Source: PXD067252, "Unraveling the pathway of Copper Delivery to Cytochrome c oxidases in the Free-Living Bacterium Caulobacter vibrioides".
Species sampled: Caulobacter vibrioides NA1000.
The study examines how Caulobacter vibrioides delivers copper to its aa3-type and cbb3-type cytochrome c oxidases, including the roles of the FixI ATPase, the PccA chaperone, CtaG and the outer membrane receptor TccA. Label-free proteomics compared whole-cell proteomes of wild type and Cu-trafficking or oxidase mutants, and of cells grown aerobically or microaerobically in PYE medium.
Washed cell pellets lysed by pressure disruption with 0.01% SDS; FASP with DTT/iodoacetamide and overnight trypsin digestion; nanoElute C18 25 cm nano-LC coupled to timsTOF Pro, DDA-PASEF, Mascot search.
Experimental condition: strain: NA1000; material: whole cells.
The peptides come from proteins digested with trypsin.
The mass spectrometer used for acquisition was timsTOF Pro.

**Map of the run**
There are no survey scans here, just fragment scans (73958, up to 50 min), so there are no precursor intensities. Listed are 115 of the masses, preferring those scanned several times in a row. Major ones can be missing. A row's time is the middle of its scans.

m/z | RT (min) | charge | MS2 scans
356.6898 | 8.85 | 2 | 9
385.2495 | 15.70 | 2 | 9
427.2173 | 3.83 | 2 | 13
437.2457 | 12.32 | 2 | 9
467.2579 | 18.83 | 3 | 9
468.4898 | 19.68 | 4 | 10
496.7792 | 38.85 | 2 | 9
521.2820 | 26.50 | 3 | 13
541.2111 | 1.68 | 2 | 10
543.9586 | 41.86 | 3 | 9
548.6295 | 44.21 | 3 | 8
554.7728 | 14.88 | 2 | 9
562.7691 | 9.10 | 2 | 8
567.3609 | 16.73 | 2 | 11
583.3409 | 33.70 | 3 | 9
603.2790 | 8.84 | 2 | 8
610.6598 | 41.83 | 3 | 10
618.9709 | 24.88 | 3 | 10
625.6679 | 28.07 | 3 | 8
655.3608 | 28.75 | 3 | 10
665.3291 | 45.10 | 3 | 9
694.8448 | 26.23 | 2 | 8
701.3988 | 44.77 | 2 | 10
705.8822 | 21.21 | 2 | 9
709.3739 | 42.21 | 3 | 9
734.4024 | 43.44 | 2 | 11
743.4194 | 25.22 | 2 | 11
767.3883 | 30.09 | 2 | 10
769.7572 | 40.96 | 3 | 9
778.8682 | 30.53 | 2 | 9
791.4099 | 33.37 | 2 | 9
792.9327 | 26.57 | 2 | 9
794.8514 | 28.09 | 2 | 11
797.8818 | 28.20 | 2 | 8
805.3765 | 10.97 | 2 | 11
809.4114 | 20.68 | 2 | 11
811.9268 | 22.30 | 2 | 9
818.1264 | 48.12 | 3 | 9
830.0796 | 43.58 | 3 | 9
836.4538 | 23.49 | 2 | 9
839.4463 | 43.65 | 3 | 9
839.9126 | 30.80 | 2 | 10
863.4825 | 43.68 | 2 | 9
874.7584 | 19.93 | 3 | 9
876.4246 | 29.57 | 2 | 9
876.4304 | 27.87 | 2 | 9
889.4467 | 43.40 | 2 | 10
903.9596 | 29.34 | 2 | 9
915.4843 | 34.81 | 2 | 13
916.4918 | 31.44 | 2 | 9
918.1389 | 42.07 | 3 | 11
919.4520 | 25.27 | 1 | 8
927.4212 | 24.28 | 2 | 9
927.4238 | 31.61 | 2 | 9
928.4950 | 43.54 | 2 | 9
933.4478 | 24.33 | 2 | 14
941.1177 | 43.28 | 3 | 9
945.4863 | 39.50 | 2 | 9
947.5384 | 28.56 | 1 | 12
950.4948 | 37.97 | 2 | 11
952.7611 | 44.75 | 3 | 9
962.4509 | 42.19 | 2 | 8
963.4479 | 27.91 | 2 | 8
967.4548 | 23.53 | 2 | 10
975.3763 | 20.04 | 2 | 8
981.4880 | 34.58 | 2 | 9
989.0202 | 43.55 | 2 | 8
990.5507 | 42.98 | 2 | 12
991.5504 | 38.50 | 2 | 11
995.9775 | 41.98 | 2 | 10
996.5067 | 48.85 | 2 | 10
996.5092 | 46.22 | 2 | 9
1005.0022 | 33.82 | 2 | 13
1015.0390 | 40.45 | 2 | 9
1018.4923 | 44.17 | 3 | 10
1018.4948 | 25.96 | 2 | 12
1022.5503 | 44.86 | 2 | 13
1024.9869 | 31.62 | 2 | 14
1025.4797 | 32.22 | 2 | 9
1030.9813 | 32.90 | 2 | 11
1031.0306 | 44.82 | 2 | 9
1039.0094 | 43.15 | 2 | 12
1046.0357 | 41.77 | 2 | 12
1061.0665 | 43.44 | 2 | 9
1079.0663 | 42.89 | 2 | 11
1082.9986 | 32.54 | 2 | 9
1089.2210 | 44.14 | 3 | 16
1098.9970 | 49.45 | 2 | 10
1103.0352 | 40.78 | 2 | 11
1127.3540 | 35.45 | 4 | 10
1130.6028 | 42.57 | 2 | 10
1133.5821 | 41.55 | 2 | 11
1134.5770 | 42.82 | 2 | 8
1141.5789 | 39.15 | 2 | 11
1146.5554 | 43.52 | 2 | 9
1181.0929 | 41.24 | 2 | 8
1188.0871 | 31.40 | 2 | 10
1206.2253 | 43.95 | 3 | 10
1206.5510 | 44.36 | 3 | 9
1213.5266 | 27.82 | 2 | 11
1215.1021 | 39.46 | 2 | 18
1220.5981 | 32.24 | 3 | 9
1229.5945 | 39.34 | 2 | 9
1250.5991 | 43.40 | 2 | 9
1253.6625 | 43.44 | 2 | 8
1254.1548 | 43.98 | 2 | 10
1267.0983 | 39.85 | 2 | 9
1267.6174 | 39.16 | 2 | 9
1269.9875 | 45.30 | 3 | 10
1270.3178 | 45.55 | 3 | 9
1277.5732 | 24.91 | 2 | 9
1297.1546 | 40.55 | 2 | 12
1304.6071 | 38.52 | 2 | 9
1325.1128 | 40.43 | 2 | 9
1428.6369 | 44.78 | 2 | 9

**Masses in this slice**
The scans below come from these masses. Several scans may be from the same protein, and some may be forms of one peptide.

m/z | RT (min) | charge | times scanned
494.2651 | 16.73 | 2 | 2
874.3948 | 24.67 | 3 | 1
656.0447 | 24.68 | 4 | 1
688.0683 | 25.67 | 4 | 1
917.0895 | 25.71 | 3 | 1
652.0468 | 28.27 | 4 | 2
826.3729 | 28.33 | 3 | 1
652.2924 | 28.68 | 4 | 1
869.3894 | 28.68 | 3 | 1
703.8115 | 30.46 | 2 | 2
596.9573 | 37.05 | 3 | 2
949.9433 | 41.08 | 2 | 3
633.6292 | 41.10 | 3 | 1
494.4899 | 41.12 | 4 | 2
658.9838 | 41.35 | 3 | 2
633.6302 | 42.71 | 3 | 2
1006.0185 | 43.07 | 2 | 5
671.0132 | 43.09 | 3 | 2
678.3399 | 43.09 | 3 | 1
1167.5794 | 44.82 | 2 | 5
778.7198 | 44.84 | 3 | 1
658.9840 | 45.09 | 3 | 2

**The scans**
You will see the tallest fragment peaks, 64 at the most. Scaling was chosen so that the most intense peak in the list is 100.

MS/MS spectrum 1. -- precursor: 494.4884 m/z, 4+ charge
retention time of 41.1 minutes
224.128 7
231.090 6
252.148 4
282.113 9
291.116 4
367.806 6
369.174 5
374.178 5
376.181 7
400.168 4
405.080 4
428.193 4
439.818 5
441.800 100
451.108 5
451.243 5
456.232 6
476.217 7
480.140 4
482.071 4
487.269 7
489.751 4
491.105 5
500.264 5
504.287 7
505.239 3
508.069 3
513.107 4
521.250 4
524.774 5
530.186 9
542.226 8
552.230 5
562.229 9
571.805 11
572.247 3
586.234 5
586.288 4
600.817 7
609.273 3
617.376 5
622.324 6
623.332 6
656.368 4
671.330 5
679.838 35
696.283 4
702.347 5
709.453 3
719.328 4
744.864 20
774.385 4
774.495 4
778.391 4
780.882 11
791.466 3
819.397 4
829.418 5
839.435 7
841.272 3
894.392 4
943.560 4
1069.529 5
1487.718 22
Fragment annotation: 489.751 (y7-NH3²⁺), 571.805 (y8²⁺), 622.324 (y9²⁺), 671.330 (y10-NH3²⁺), 679.838 (y10²⁺), 829.418 (y13²⁺), 839.435 (y6), 1487.718 (y11)
Peptide: WMVAEDTFRPPWFHR [high, 90%]
Source protein: Homogentisate 1,2-dioxygenase (hmgA, B8H072)

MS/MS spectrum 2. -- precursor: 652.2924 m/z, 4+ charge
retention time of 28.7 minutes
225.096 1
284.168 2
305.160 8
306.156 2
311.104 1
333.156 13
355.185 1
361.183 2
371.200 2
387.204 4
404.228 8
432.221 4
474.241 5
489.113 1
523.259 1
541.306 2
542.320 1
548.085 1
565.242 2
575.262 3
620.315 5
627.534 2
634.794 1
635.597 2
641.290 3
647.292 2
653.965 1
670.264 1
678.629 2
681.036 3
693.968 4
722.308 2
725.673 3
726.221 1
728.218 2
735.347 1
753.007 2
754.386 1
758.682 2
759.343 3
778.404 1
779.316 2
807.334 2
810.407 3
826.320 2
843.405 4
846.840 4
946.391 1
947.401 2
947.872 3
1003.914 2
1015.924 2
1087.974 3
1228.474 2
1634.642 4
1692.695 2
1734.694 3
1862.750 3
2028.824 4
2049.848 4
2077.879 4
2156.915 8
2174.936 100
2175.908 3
Fragment annotation: 225.096 (int. SH), 284.168 (y2), 305.160 (a4), 333.156 (b4), 361.183 (int. GGFV), 371.200 (y3), 404.228 (a5), 432.221 (b5), 474.241 (y9²⁺), 541.306 (y5), 575.262 (y11²⁺), 722.308 (b22³⁺), 758.682 (y22³⁺), 810.407 (y8), 846.840 (y15²⁺), 1087.974 (y21²⁺), 1692.695 (y15), 2077.879 (y20), 2156.915 (y21-H2O), 2174.936 (y21)
Peptide: AGGFVPGGASLHN[Deamidated]C[Carbamidomethyl]MSDHGPDVASHK [high, 85%]
Source protein: Homogentisate 1,2-dioxygenase (hmgA, B8H072)

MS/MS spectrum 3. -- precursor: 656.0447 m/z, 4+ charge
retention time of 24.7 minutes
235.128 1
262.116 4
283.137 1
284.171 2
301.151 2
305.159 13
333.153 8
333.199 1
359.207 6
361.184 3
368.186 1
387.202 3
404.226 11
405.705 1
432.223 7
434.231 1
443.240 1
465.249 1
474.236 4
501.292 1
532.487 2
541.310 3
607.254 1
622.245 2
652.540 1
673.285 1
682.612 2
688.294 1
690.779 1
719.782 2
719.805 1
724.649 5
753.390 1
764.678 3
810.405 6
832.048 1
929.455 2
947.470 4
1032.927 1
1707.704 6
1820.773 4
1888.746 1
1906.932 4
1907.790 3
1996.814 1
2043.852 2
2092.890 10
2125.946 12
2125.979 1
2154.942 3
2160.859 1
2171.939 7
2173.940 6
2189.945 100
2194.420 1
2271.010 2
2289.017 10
Compared with scan 2, this peptide measures about 15.01 Da heavier. Recurring here: that scan's b4, b5, y2, y5, y8 and y9²⁺. Moved by the same mass: that scan's y15 to 1707.704, y20 to 2092.890, y21 to 2189.945.
Fragment annotation: 262.116 (int. GGF), 283.137 (int. PGGA), 284.171 (y2), 305.159 (a4), 333.153 (b4), 361.184 (int. GGFV), 368.186 (y7-H2O²⁺), 404.226 (a5), 405.705 (y8²⁺), 432.223 (b5), 474.236 (y9²⁺), 541.310 (y5), 719.805 (y13-H2O²⁺), 753.390 (y7), 810.405 (y8), 929.455 (y9-H2O), 947.470 (y9), 1707.704 (y15), 1820.773 (y16), 1907.790 (y17), 2092.890 (y20), 2125.946 (y21-CH4SO), 2171.939 (y21-H2O), 2189.945 (y21), 2271.010 (y22-H2O), 2289.017 (y22)
Peptide: AGGFVPGGASLHNC[Carbamidomethyl]M[Oxidation]SDHGPDVASHK [high, 90%]
Source protein: Homogentisate 1,2-dioxygenase (hmgA, B8H072)

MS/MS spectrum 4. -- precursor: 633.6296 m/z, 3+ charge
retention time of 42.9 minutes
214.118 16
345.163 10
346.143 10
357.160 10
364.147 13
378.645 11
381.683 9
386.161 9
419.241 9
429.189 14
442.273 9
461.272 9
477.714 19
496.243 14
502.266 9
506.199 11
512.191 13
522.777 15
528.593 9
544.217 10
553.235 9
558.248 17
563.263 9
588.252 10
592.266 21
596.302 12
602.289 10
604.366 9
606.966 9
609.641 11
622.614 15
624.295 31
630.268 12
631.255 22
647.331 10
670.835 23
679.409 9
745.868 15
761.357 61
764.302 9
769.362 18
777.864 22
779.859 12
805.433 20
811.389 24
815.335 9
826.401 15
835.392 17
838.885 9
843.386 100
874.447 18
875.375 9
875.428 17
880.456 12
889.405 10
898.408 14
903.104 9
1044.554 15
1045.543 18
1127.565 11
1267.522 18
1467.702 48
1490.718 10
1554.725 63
Fragment annotation: 214.118 (b2), 345.163 (b3), 364.147 (int. SEF), 429.189 (int. HGAY), 496.243 (y4), 522.777 (y10²⁺), 544.217 (b5-NH3), 596.302 (y11²⁺), 624.295 (y6), 745.868 (y14-CH4SO²⁺), 761.357 (y7), 769.362 (y14-NH3²⁺), 777.864 (y14²⁺), 811.389 (y15-CH4SO²⁺), 843.386 (y15²⁺), 874.447 (y8), 1044.554 (y10), 1467.702 (y13), 1490.718 (y14-CH4SO), 1554.725 (y14)
Peptide: NVMSEFM[Oxidation]GLIHGAYDAK [very high, 99%]
Source protein: Homogentisate 1,2-dioxygenase (hmgA, B8H072)

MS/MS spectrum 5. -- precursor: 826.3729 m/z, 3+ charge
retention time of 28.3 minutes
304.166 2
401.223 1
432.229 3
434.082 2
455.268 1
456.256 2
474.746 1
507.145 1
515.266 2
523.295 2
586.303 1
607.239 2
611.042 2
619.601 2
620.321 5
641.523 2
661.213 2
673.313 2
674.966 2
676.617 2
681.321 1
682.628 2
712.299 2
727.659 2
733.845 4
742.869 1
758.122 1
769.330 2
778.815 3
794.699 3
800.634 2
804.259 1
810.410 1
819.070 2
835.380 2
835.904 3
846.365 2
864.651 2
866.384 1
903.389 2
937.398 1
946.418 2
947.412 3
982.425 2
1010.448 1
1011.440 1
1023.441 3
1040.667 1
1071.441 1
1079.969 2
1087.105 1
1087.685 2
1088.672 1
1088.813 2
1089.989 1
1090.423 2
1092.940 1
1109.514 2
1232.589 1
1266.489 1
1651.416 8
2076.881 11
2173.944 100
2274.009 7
Fragment annotation: 304.166 (b3), 401.223 (b4), 515.266 (b6), 523.295 (y5-H2O), 586.303 (b7), 712.299 (y13-NH3²⁺), 769.330 (y14-NH3²⁺), 810.410 (y8), 846.365 (y15²⁺), 937.398 (y17-H2O²⁺), 946.418 (y17²⁺), 1010.448 (y19²⁺), 2076.881 (y20), 2173.944 (y21)
Peptide: GFVPGGASLHNC[Carbamidomethyl]MSDHGPDVASHK [high, 90%]
Source protein: Homogentisate 1,2-dioxygenase (hmgA, B8H072)

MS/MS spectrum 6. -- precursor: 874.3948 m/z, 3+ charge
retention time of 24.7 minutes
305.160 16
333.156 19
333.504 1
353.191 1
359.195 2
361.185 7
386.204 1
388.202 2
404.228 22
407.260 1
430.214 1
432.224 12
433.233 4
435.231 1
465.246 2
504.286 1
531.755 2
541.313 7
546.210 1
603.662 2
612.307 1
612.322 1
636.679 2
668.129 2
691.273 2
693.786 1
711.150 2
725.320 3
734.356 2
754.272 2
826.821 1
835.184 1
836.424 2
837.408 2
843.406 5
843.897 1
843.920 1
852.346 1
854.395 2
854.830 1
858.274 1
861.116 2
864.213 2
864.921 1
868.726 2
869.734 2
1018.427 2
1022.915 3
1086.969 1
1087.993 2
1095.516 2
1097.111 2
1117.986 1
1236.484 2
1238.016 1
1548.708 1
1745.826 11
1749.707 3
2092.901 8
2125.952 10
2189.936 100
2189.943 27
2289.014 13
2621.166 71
The same neutral mass as scan 3, at another charge and at about the same time. Recurring here: that scan's b4, b5, y5, y20, y21 and y22.
Fragment annotation: 305.160 (a4), 333.156 (b4), 353.191 (y3-H2O), 361.185 (int. GGFV), 404.228 (a5), 432.224 (b5), 531.755 (y10²⁺), 541.313 (y5), 868.726 (precursor-NH3³⁺), 1018.427 (y19²⁺), 1086.969 (y21-NH3²⁺), 1238.016 (b25²⁺), 2092.901 (y20), 2125.952 (y21-CH4SO), 2189.943 (y21), 2289.014 (y22), 2621.166 (precursor)
Peptide: AGGFVPGGASLHNC[Carbamidomethyl]M[Oxidation]SDHGPDVASHK [high, 90%]
Source protein: Homogentisate 1,2-dioxygenase (hmgA, B8H072)

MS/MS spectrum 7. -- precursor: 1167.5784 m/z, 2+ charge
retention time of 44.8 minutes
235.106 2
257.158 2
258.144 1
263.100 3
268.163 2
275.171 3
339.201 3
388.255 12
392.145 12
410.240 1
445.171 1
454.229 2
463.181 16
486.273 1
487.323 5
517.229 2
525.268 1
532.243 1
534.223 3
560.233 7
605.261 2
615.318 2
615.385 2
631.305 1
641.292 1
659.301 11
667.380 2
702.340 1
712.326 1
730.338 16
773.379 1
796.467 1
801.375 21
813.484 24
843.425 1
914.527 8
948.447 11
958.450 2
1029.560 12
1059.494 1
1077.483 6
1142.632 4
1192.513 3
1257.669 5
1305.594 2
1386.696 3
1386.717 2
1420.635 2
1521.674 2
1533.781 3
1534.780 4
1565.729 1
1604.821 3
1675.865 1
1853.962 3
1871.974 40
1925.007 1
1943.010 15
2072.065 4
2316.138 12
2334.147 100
Fragment annotation: 235.106 (a2), 258.144 (y2-NH3), 263.100 (b2), 268.163 (int. APV), 275.171 (y2), 339.201 (int. APVA), 388.255 (y3), 392.145 (b3), 445.171 (b4-H2O), 463.181 (b4), 486.273 (int. PVAAF), 487.323 (y4), 532.243 (a5), 560.233 (b5), 615.385 (y5), 631.305 (a6), 641.292 (b6-H2O), 659.301 (b6), 667.380 (int. PTQVIQ), 702.340 (a7), 712.326 (b7-H2O), 730.338 (b7), 773.379 (a8), 796.467 (y7-NH3), 801.375 (b8), 813.484 (y7), 914.527 (y8), 948.447 (b9), 1029.560 (y9), 1077.483 (b10), 1142.632 (y10), 1192.513 (b11), 1257.669 (y11), 1305.594 (b12), 1386.717 (y12), 1420.635 (b13), 1521.674 (b14), 1533.781 (y13), 1534.780 (y13 iso1), 1604.821 (y14), 1675.865 (y15), 1853.962 (y17-H2O), 1871.974 (y17), 1925.007 (y18-H2O), 1943.010 (y18), 2072.065 (y19), 2334.147 (precursor)
Peptide: DFEAPVAAFEDIDTPTQVIQK [very high, 99%]
Source protein: Homogentisate 1,2-dioxygenase (hmgA, B8H072)

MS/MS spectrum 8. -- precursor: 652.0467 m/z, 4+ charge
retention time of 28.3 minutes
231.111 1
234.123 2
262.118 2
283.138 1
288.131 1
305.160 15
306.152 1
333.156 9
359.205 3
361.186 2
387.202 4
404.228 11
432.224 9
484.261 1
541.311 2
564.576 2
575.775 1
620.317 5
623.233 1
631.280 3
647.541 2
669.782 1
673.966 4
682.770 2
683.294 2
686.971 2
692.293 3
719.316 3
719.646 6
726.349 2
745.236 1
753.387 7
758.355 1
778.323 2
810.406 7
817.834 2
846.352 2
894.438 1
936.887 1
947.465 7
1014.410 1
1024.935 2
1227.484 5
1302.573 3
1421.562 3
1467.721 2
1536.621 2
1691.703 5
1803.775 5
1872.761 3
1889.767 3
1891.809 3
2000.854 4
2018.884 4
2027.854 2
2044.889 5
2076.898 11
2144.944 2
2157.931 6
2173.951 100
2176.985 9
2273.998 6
Relative to scan 2, the neutral mass is about 0.98 Da lighter. Recurring here: that scan's b4, b5, y5 and y8. Moved by the same mass, divided by the ion's charge: scan 2's y15 to 1691.703, y15²⁺ to 846.352, y20 to 2076.898, y21 to 2173.951, y22³⁺ to 758.355.
Fragment annotation: 262.118 (int. GGF), 283.138 (int. PGGA), 305.160 (a4), 333.156 (b4), 361.186 (int. GGFV), 404.228 (a5), 432.224 (b5), 541.311 (y5), 564.576 (y15³⁺), 631.280 (y17³⁺), 647.541 (precursor-H2O⁴⁺), 673.966 (y19³⁺), 753.387 (y7), 758.355 (y22³⁺), 810.406 (y8), 846.352 (y15²⁺), 947.465 (y9), 1536.621 (y14-H2O), 1691.703 (y15), 1891.809 (y17), 2076.898 (y20), 2173.951 (y21)
Peptide: AGGFVPGGASLHNC[Carbamidomethyl]MSDHGPDVASHK [high, 90%]
Source protein: Homogentisate 1,2-dioxygenase (hmgA, B8H072)

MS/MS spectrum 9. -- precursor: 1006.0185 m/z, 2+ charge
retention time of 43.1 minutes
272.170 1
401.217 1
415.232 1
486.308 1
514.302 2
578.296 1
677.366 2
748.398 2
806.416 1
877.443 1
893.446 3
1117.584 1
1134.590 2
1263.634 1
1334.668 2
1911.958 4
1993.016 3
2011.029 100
Fragment annotation: 272.170 (y2), 401.217 (b4), 486.308 (a5), 514.302 (b5), 677.366 (b6), 748.398 (b7), 806.416 (y8), 877.443 (b8), 893.446 (y9), 1134.590 (y11), 1263.634 (y12), 1334.668 (y13), 1911.958 (y18), 2011.029 (precursor)
Peptide: VPFGLYAEQLSGSAFTAPR [very high, 99%]
Source protein: Homogentisate 1,2-dioxygenase (hmgA, B8H072)

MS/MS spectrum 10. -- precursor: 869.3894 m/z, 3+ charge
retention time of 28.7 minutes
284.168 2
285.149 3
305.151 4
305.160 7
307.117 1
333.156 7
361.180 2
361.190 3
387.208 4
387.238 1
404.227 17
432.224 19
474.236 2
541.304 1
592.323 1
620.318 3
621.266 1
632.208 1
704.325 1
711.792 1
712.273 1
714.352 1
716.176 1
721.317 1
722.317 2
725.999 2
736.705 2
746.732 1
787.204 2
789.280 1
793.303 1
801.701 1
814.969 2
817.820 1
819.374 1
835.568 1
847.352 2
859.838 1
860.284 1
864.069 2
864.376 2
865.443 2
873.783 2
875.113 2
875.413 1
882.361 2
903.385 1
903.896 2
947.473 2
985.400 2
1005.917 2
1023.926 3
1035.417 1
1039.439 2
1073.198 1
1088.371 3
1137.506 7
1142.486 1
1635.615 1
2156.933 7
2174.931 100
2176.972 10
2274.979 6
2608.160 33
Same neutral mass as scan 2, at another charge and at about the same time. Shared peaks include that scan's b4, b5, y2, y5, y9²⁺ and y21.
Fragment annotation: 284.168 (y2), 305.160 (a4), 333.156 (b4), 404.227 (a5), 432.224 (b5), 474.236 (y9²⁺), 541.304 (y5), 711.792 (y13-H2O²⁺), 714.352 (b9), 903.385 (y16²⁺), 947.473 (y9), 1039.439 (y20²⁺), 1137.506 (y22²⁺), 2156.933 (y21-H2O), 2174.931 (y21)
Peptide: AGGFVPGGASLHN[Deamidated]C[Carbamidomethyl]MSDHGPDVASHK [moderate, 80%]
Source protein: Homogentisate 1,2-dioxygenase (hmgA, B8H072), if the peptide is right

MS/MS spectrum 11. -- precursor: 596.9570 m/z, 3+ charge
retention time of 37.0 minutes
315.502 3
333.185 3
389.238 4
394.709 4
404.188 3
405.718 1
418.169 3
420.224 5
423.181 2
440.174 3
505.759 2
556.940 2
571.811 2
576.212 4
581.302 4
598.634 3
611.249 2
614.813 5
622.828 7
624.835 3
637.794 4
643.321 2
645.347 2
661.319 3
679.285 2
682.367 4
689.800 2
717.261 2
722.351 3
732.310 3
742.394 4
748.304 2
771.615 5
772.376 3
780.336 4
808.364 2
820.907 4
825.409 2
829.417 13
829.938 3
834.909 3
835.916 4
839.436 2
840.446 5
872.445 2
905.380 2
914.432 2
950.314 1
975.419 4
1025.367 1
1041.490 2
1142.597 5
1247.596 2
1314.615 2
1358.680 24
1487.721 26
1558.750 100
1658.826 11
Against scan 1, the neutral mass is about 186.08 Da lighter. Recurring here: that scan's y6, y8²⁺, y11 and y13²⁺.
Fragment annotation: 420.224 (y6²⁺), 571.811 (y8²⁺), 820.907 (y13-NH3²⁺), 829.417 (y13²⁺), 839.436 (y6), 1142.597 (y8), 1358.680 (y10), 1487.721 (y11), 1558.750 (y12)
Peptide: MVAEDTFRPPWFHR [high, 85%]
Source protein: Homogentisate 1,2-dioxygenase (hmgA, B8H072)

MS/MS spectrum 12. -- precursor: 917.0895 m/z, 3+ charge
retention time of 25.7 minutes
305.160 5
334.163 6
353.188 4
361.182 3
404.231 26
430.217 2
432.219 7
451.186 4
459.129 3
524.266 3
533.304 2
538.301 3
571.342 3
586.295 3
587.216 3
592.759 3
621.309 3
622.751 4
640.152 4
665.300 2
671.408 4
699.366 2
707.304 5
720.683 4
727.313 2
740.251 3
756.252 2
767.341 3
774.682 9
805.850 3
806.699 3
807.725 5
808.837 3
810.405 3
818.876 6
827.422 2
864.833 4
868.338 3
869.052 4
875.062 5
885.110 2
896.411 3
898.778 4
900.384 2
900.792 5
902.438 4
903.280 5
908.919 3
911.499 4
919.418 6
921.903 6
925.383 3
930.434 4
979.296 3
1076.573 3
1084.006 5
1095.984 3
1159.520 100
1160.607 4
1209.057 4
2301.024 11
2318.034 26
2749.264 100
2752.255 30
Against scan 2, this peptide measures about 143.11 Da heavier. The peaks in common include scan 2's b5. Moved by the same mass, divided by the ion's charge: scan 2's y21 to 2318.034 (y22 here), y21²⁺ to 1159.520 (y22²⁺ here).
Fragment annotation: 432.219 (b5), 586.295 (b7), 1159.520 (y22²⁺), 1209.057 (y23²⁺), 2301.024 (y22-NH3), 2318.034 (y22), 2749.264 (precursor)
Peptide: AGGFVPGGASLHNC[Carbamidomethyl]M[Oxidation]SDHGPDVASHKK [low, 60%]
Source protein: Homogentisate 1,2-dioxygenase (hmgA, B8H072), if the peptide is right

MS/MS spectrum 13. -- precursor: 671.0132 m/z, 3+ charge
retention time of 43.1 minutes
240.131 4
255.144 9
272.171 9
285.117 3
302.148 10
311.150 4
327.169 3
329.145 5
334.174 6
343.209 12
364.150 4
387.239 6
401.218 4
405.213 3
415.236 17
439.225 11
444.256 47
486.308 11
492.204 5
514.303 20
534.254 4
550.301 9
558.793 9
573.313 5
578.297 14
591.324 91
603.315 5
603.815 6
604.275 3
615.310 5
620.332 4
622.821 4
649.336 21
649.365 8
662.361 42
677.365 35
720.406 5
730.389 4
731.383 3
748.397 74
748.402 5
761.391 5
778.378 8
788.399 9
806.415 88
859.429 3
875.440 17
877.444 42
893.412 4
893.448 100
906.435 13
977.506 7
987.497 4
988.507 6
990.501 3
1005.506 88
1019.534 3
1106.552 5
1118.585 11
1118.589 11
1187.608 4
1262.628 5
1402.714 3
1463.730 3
The same neutral mass as scan 9, in a different charge state and at about the same time. Shared peaks include scan 9's b4, b5, b6, b7, b8, y2, y8 and y9.
Fragment annotation: 255.144 (y2-NH3), 272.171 (y2), 302.148 (int. PFG), 329.145 (int. AEQ), 334.174 (int. GLY), 343.209 (y3), 364.150 (int. YAE), 401.218 (b4), 405.213 (int. GLYA), 415.236 (int. PFGL), 444.256 (y4), 486.308 (a5), 514.303 (b5), 558.793 (y11-H2O²⁺), 573.313 (y5-H2O), 578.297 (int. PFGLY), 591.324 (y5), 649.336 (int. PFGLYA), 662.361 (y6), 677.365 (b6), 720.406 (a7), 730.389 (b7-H2O), 731.383 (y7-H2O), 748.402 (b7), 788.399 (y8-H2O), 806.415 (y8), 859.429 (b8-H2O), 875.440 (y9-H2O), 877.444 (b8), 893.448 (y9), 977.506 (a9), 987.497 (b9-H2O), 1005.506 (b9), 1118.589 (b10), 1187.608 (b11-H2O)
Peptide: VPFGLYAEQLSGSAFTAPR [very high, 98%]
Source protein: Homogentisate 1,2-dioxygenase (hmgA, B8H072)

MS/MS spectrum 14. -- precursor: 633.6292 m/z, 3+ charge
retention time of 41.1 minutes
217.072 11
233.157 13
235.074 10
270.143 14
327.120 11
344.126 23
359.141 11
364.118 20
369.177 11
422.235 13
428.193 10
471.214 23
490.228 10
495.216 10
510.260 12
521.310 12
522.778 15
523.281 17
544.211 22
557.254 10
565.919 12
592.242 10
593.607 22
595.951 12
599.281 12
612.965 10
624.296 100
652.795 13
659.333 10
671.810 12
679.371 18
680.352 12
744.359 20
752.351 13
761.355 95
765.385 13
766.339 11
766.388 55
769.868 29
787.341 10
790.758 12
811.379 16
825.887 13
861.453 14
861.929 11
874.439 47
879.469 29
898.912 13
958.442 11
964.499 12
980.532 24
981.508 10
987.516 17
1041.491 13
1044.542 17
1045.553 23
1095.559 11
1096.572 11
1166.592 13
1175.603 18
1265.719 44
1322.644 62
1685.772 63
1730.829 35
The same precursor as scan 4, but 2 min earlier. A modification may sit on another residue here, which would move the fragments between the two sites. The peaks in common include scan 4's y6, y7, y8, y10 and y10²⁺.
Fragment annotation: 344.126 (b3-NH3), 364.118 (int. M[Oxidation]SE), 522.778 (y10²⁺), 523.281 (y10²⁺ iso1), 624.296 (y6), 761.355 (y7), 769.868 (y14²⁺), 874.439 (y8), 987.516 (y9), 1044.542 (y10), 1175.603 (y11), 1322.644 (y12), 1685.772 (y15)
Peptide: NVM[Oxidation]SEFMGLIHGAYDAK [very high, 99%]
Source protein: Homogentisate 1,2-dioxygenase (hmgA, B8H072)

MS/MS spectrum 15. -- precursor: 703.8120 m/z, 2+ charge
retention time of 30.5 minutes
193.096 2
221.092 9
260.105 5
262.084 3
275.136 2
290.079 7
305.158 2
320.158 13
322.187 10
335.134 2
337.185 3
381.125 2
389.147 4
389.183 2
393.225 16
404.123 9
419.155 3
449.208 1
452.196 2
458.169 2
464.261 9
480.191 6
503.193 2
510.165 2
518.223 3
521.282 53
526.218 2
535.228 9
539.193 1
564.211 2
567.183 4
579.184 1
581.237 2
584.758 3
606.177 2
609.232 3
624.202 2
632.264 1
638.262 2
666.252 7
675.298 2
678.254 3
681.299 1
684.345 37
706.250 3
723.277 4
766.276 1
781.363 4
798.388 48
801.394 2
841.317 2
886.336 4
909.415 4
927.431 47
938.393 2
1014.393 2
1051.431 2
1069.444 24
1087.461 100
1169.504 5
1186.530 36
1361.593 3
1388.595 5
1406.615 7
Fragment annotation: 193.096 (a2), 221.092 (b2), 260.105 (int. VC[Carbamidomethyl]), 262.084 (int. C[Carbamidomethyl]E-CO), 290.079 (int. C[Carbamidomethyl]E), 305.158 (y2-NH3), 320.158 (b3), 322.187 (y2), 335.134 (int. NYG), 389.147 (int. VC[Carbamidomethyl]E), 393.225 (y3), 404.123 (int. C[Carbamidomethyl]EN), 452.196 (a4), 464.261 (y4), 480.191 (b4), 503.193 (int. VC[Carbamidomethyl]EN), 521.282 (y5), 535.228 (y9-H2O²⁺), 567.183 (int. C[Carbamidomethyl]ENY), 581.237 (a5), 584.758 (y10-H2O²⁺), 609.232 (b5), 675.298 (y11²⁺), 684.345 (y6), 706.250 (b6-NH3), 723.277 (b6), 781.363 (y7-NH3), 798.388 (y7), 886.336 (b7), 909.415 (y8-H2O), 927.431 (y8), 1014.393 (b9), 1069.444 (y9-H2O), 1087.461 (y9), 1169.504 (y10-NH3), 1186.530 (y10), 1406.615 (precursor)
Peptide: GYVC[Carbamidomethyl]ENYGAAFR [very high, 99%]
Source protein: Homogentisate 1,2-dioxygenase (hmgA, B8H072)

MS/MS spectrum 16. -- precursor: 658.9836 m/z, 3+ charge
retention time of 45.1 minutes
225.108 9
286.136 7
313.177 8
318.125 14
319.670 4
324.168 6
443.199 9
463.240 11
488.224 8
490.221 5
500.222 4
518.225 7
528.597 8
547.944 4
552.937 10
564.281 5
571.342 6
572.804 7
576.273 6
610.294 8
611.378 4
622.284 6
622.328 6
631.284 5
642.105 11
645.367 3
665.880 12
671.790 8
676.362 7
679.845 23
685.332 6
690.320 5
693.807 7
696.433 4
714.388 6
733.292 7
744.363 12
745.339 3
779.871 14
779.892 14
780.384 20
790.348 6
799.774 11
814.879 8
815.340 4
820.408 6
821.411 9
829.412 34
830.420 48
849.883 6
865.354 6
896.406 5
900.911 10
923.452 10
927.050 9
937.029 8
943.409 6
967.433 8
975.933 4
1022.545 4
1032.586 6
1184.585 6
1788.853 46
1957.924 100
The same neutral mass as scan 1, in a different charge state, but 4 min later. The peaks in common include that scan's y9²⁺, y10²⁺ and y13²⁺.
Fragment annotation: 318.125 (b2), 488.224 (b4), 622.328 (y9²⁺), 679.845 (y10²⁺), 744.363 (y11²⁺), 779.871 (y12²⁺), 815.340 (b7-H2O), 820.408 (y13-H2O²⁺), 829.412 (y13²⁺), 900.911 (b14²⁺), 1788.853 (y14)
Peptide: WMVAEDTFRPPWFHR [very high, 99%]
Source protein: Homogentisate 1,2-dioxygenase (hmgA, B8H072)

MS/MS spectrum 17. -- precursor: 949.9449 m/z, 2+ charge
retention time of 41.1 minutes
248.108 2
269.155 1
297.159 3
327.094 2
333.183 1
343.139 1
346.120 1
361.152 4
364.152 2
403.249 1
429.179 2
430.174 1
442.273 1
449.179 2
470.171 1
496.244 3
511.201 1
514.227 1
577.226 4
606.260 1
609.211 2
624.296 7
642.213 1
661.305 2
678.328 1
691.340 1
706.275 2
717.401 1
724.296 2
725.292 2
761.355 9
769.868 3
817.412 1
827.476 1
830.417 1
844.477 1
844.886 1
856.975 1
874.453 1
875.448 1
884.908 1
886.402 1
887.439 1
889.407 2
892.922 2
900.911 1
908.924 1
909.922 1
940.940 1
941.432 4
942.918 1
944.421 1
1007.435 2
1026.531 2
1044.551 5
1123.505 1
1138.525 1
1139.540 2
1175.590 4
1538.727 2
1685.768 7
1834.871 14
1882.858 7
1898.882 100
The same neutral mass as scan 4, at another charge, but 2 min earlier. A modification may sit on another residue here, which would move the fragments between the two sites. The peaks in common include that scan's y4, y6, y7, y8 and y10.
Fragment annotation: 333.183 (y3), 343.139 (b3-H2O), 361.152 (b3), 364.152 (int. SEF), 430.174 (b4-H2O), 496.244 (y4), 577.226 (b5), 624.296 (y6), 706.275 (b6-H2O), 724.296 (b6), 761.355 (y7), 769.868 (y14²⁺), 874.453 (y8), 892.922 (y16²⁺), 940.940 (precursor-H2O²⁺), 941.432 (precursor-NH3²⁺), 1007.435 (b9-H2O), 1026.531 (y10-H2O), 1044.551 (y10), 1138.525 (b10), 1175.590 (y11), 1538.727 (y14), 1685.768 (y15), 1898.882 (precursor)
Peptide: NVM[Oxidation]SEFMGLIHGAYDAK [very high, 99%]
Source protein: Homogentisate 1,2-dioxygenase (hmgA, B8H072)

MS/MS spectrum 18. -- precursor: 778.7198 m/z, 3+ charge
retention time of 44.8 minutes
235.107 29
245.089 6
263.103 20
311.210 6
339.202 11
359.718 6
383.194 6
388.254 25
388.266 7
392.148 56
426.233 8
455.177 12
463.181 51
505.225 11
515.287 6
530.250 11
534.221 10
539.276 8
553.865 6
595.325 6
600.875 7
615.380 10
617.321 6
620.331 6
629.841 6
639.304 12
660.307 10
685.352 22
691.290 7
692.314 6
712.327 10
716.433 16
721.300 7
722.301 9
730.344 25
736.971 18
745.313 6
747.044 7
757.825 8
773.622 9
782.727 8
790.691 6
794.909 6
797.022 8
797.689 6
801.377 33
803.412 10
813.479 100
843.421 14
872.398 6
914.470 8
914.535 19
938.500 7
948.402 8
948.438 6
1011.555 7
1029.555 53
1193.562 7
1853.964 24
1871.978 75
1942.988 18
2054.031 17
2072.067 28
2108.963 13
Same neutral mass as scan 7, in a different charge state and at about the same time. Recurring here: scan 7's y3, y5, y7, y8, y9, y17, y18 and y19.
Fragment annotation: 235.107 (a2), 245.089 (b2-H2O), 263.103 (b2), 339.202 (int. APVA), 388.254 (y3), 392.148 (b3), 426.233 (int. PTQV), 463.181 (b4), 515.287 (y9²⁺), 615.380 (y5), 620.331 (y11-H2O²⁺), 685.352 (y12-NH3²⁺), 712.327 (b7-H2O), 716.433 (y6), 730.344 (b7), 801.377 (b8), 813.479 (y7), 914.535 (y8), 948.438 (b9), 1011.555 (y9-H2O), 1029.555 (y9), 1853.964 (y17-H2O), 1871.978 (y17), 1942.988 (y18), 2054.031 (y19-H2O), 2072.067 (y19)
Peptide: DFEAPVAAFEDIDTPTQVIQK [very high, 99%]
Source protein: Homogentisate 1,2-dioxygenase (hmgA, B8H072)

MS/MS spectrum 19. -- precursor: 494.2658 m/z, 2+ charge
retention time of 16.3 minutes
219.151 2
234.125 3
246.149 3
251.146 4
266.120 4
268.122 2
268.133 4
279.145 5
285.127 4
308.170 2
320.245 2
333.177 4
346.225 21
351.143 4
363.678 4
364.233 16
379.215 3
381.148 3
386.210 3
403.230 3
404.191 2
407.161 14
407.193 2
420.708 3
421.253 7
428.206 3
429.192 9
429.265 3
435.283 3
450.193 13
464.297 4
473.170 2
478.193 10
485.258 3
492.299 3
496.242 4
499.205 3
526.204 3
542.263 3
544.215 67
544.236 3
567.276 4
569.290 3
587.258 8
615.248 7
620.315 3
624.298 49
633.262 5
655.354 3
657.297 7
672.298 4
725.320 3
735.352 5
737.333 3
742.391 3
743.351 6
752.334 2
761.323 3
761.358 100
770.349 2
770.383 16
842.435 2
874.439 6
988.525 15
Against scan 14, the neutral mass is about 911.35 Da lighter. Shared peaks include that scan's y6, y7 and y8.
Fragment annotation: 308.170 (int. IHG), 333.177 (y3), 346.225 (b3-H2O), 364.233 (b3), 421.253 (b4), 464.297 (a5), 485.258 (precursor-H2O²⁺), 492.299 (b5), 496.242 (y4), 567.276 (y5), 624.298 (y6), 655.354 (b6), 742.391 (a7), 743.351 (y7-H2O), 761.358 (y7), 770.383 (b7), 874.439 (y8)
Peptide: LIHGAYDAK [very high, 99%]
Source protein: Homogentisate 1,2-dioxygenase (hmgA, B8H072)

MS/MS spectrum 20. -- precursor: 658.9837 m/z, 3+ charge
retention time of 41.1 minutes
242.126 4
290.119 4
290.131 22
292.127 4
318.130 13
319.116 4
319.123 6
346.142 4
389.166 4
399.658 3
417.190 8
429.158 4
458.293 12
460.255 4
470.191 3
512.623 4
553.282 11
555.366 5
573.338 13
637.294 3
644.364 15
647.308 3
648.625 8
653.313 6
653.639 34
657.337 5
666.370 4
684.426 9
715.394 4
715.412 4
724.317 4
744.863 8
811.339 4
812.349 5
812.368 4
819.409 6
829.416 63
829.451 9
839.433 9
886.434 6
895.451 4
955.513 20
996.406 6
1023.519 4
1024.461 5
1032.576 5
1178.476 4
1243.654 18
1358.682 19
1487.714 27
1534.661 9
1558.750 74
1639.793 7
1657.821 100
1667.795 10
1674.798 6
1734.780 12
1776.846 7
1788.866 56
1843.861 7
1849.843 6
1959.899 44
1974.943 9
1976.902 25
The same precursor as scan 16, but 4 min earlier. Recurring here: scan 16's b2, y13²⁺ and y14.
Fragment annotation: 290.131 (a2), 318.130 (b2), 417.190 (b3), 553.282 (y13³⁺), 653.313 (precursor-NH3³⁺), 829.416 (y13²⁺), 839.433 (y6), 886.434 (y14-NH3²⁺), 1243.654 (y9), 1358.682 (y10), 1487.714 (y11), 1558.750 (y12), 1639.793 (y13-H2O), 1657.821 (y13), 1788.866 (y14), 1974.943 (precursor)
Peptide: WMVAEDTFRPPWFHR [very high, 99%]
Source protein: Homogentisate 1,2-dioxygenase (hmgA, B8H072)
Likely co-fragmented peptide: TKELVIYQGLNAALLDGR (3+), giving 460.255 (y4), 573.338 (y5), 684.426 (b6), 715.412 (y7), 829.451 (y8), 1032.576 (b9)

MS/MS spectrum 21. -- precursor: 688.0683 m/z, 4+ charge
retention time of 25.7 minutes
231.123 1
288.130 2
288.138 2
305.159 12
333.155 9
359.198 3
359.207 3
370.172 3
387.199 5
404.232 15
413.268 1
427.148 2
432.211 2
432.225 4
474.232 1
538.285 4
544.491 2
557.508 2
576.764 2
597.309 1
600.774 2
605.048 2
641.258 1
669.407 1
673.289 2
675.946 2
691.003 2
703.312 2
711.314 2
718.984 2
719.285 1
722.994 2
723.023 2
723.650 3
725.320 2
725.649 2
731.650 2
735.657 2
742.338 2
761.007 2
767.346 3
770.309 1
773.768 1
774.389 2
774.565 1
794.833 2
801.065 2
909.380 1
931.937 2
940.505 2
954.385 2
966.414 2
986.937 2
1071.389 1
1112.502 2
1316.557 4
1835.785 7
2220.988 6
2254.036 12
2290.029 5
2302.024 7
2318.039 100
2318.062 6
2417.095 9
Against scan 6, this peptide measures about 128.08 Da heavier. Shared peaks include scan 6's b4 and b5. Moved by the same mass: that scan's y5 to 669.407 (y6 here), y20 to 2220.988 (y21 here), y21 to 2318.039 (y22 here), y22 to 2417.095 (y23 here).
Fragment annotation: 305.159 (a4), 333.155 (b4), 359.198 (y10³⁺), 370.172 (int. PGGAS), 404.232 (a5), 432.225 (b5), 538.285 (y10²⁺), 669.407 (y6), 909.380 (y16-H2O²⁺), 966.414 (y17-NH3²⁺), 1835.785 (y16), 2220.988 (y21), 2254.036 (y22-CH4SO), 2318.039 (y22), 2417.095 (y23)
Peptide: AGGFVPGGASLHNC[Carbamidomethyl]M[Oxidation]SDHGPDVASHKK [low, 60%]
Source protein: Homogentisate 1,2-dioxygenase (hmgA, B8H072), if the peptide is right

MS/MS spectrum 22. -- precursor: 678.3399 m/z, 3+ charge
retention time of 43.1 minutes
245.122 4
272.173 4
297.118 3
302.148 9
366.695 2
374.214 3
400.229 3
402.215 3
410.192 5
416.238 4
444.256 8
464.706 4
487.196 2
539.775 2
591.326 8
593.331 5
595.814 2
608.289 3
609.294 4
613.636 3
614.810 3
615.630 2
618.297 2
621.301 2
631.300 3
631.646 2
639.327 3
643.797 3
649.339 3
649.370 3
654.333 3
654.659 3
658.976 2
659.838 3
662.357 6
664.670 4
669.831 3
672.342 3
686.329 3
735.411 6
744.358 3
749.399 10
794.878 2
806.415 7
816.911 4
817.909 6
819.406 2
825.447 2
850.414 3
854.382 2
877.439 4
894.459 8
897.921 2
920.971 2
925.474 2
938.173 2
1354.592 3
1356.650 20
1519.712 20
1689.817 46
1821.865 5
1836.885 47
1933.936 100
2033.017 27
Compared with scan 9, the neutral mass is about 21.98 Da heavier. The peaks in common include scan 9's y2 and y8. Shifted by that mass: scan 9's y13 to 1356.650, y18 to 1933.936.
Fragment annotation: 272.173 (y2), 302.148 (int. PFG), 444.256 (y4), 591.326 (y5), 662.357 (y6), 672.342 (precursor-H2O³⁺), 749.399 (y7), 806.415 (y8), 816.911 (y15²⁺), 1356.650 (y13), 1519.712 (y14), 1689.817 (y16), 1836.885 (y17), 1933.936 (y18), 2033.017 (precursor)
Peptide: VPFGLYAEQLSGSAFTAPR with a sodium ion in place of a proton (+21.982 Da) (unlocalised) [high, 90%]
Source protein: Homogentisate 1,2-dioxygenase (hmgA, B8H072)

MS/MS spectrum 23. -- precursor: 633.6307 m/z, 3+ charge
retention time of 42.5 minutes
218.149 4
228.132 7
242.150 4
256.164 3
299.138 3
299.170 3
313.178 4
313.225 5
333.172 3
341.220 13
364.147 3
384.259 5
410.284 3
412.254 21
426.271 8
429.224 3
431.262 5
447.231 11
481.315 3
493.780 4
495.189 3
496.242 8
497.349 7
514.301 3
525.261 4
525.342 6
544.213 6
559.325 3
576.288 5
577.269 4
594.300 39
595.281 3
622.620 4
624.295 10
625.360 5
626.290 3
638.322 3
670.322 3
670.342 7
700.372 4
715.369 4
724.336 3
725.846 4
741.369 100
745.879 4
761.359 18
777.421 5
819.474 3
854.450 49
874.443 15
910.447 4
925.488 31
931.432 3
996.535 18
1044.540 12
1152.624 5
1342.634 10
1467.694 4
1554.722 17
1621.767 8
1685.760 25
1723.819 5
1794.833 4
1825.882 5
Same precursor as scan 4 and at about the same time. The peaks in common include scan 4's y4, y6, y7, y8, y10, y13 and y14.
Fragment annotation: 218.149 (y2), 333.172 (y3), 364.147 (int. SEF), 495.189 (int. MSEF), 496.242 (y4), 544.213 (b5-NH3), 624.295 (y6), 725.846 (y13-NH3²⁺), 761.359 (y7), 874.443 (y8), 1044.540 (y10), 1467.694 (y13), 1554.722 (y14), 1621.767 (y15-CH4SO), 1685.760 (y15)
Peptide: NVMSEFM[Oxidation]GLIHGAYDAK [very high, 99%]
Source protein: Homogentisate 1,2-dioxygenase (hmgA, B8H072)

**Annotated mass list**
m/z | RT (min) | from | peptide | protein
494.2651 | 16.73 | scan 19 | LIHGAYDAK | hmgA
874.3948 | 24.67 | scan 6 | AGGFVPGGASLHNC[Carbamidomethyl]M[Oxidation]SDHGPDVASHK | hmgA
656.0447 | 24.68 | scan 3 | AGGFVPGGASLHNC[Carbamidomethyl]M[Oxidation]SDHGPDVASHK | hmgA
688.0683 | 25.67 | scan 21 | AGGFVPGGASLHNC[Carbamidomethyl]M[Oxidation]SDHGPDVASHKK (uncertain) | hmgA, if the peptide is right
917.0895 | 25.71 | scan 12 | AGGFVPGGASLHNC[Carbamidomethyl]M[Oxidation]SDHGPDVASHKK (uncertain) | hmgA, if the peptide is right
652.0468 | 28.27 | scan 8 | AGGFVPGGASLHNC[Carbamidomethyl]MSDHGPDVASHK | hmgA
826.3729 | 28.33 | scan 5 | GFVPGGASLHNC[Carbamidomethyl]MSDHGPDVASHK | hmgA
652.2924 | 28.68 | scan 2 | AGGFVPGGASLHN[Deamidated]C[Carbamidomethyl]MSDHGPDVASHK | hmgA
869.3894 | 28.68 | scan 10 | AGGFVPGGASLHN[Deamidated]C[Carbamidomethyl]MSDHGPDVASHK (uncertain) | hmgA, if the peptide is right
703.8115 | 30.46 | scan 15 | GYVC[Carbamidomethyl]ENYGAAFR | hmgA
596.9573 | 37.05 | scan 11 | MVAEDTFRPPWFHR | hmgA
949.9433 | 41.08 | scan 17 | NVM[Oxidation]SEFMGLIHGAYDAK | hmgA
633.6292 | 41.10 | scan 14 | NVM[Oxidation]SEFMGLIHGAYDAK | hmgA
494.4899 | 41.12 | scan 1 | WMVAEDTFRPPWFHR | hmgA
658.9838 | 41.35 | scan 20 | WMVAEDTFRPPWFHR | hmgA
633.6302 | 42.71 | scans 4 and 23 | NVMSEFM[Oxidation]GLIHGAYDAK | hmgA
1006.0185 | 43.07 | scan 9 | VPFGLYAEQLSGSAFTAPR | hmgA
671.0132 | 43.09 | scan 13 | VPFGLYAEQLSGSAFTAPR | hmgA
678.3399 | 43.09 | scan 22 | VPFGLYAEQLSGSAFTAPR with a sodium ion in place of a proton (+21.982 Da) (unlocalised) | hmgA
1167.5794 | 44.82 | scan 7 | DFEAPVAAFEDIDTPTQVIQK | hmgA
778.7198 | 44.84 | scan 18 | DFEAPVAAFEDIDTPTQVIQK | hmgA
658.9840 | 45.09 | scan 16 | WMVAEDTFRPPWFHR | hmgA

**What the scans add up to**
- Scans 1, 2, 3, 4, 5, 6, 7, 8, 9, 11, 13, 14, 15, 16, 17, 18, 19, 20, 22 and 23: 9 peptides of Homogentisate 1,2-dioxygenase (hmgA, B8H072). These scans cover residues 32-50, 191-202, 219-239 and 313-370 of its 425 residues. Scans 10, 12 and 21 may belong here too.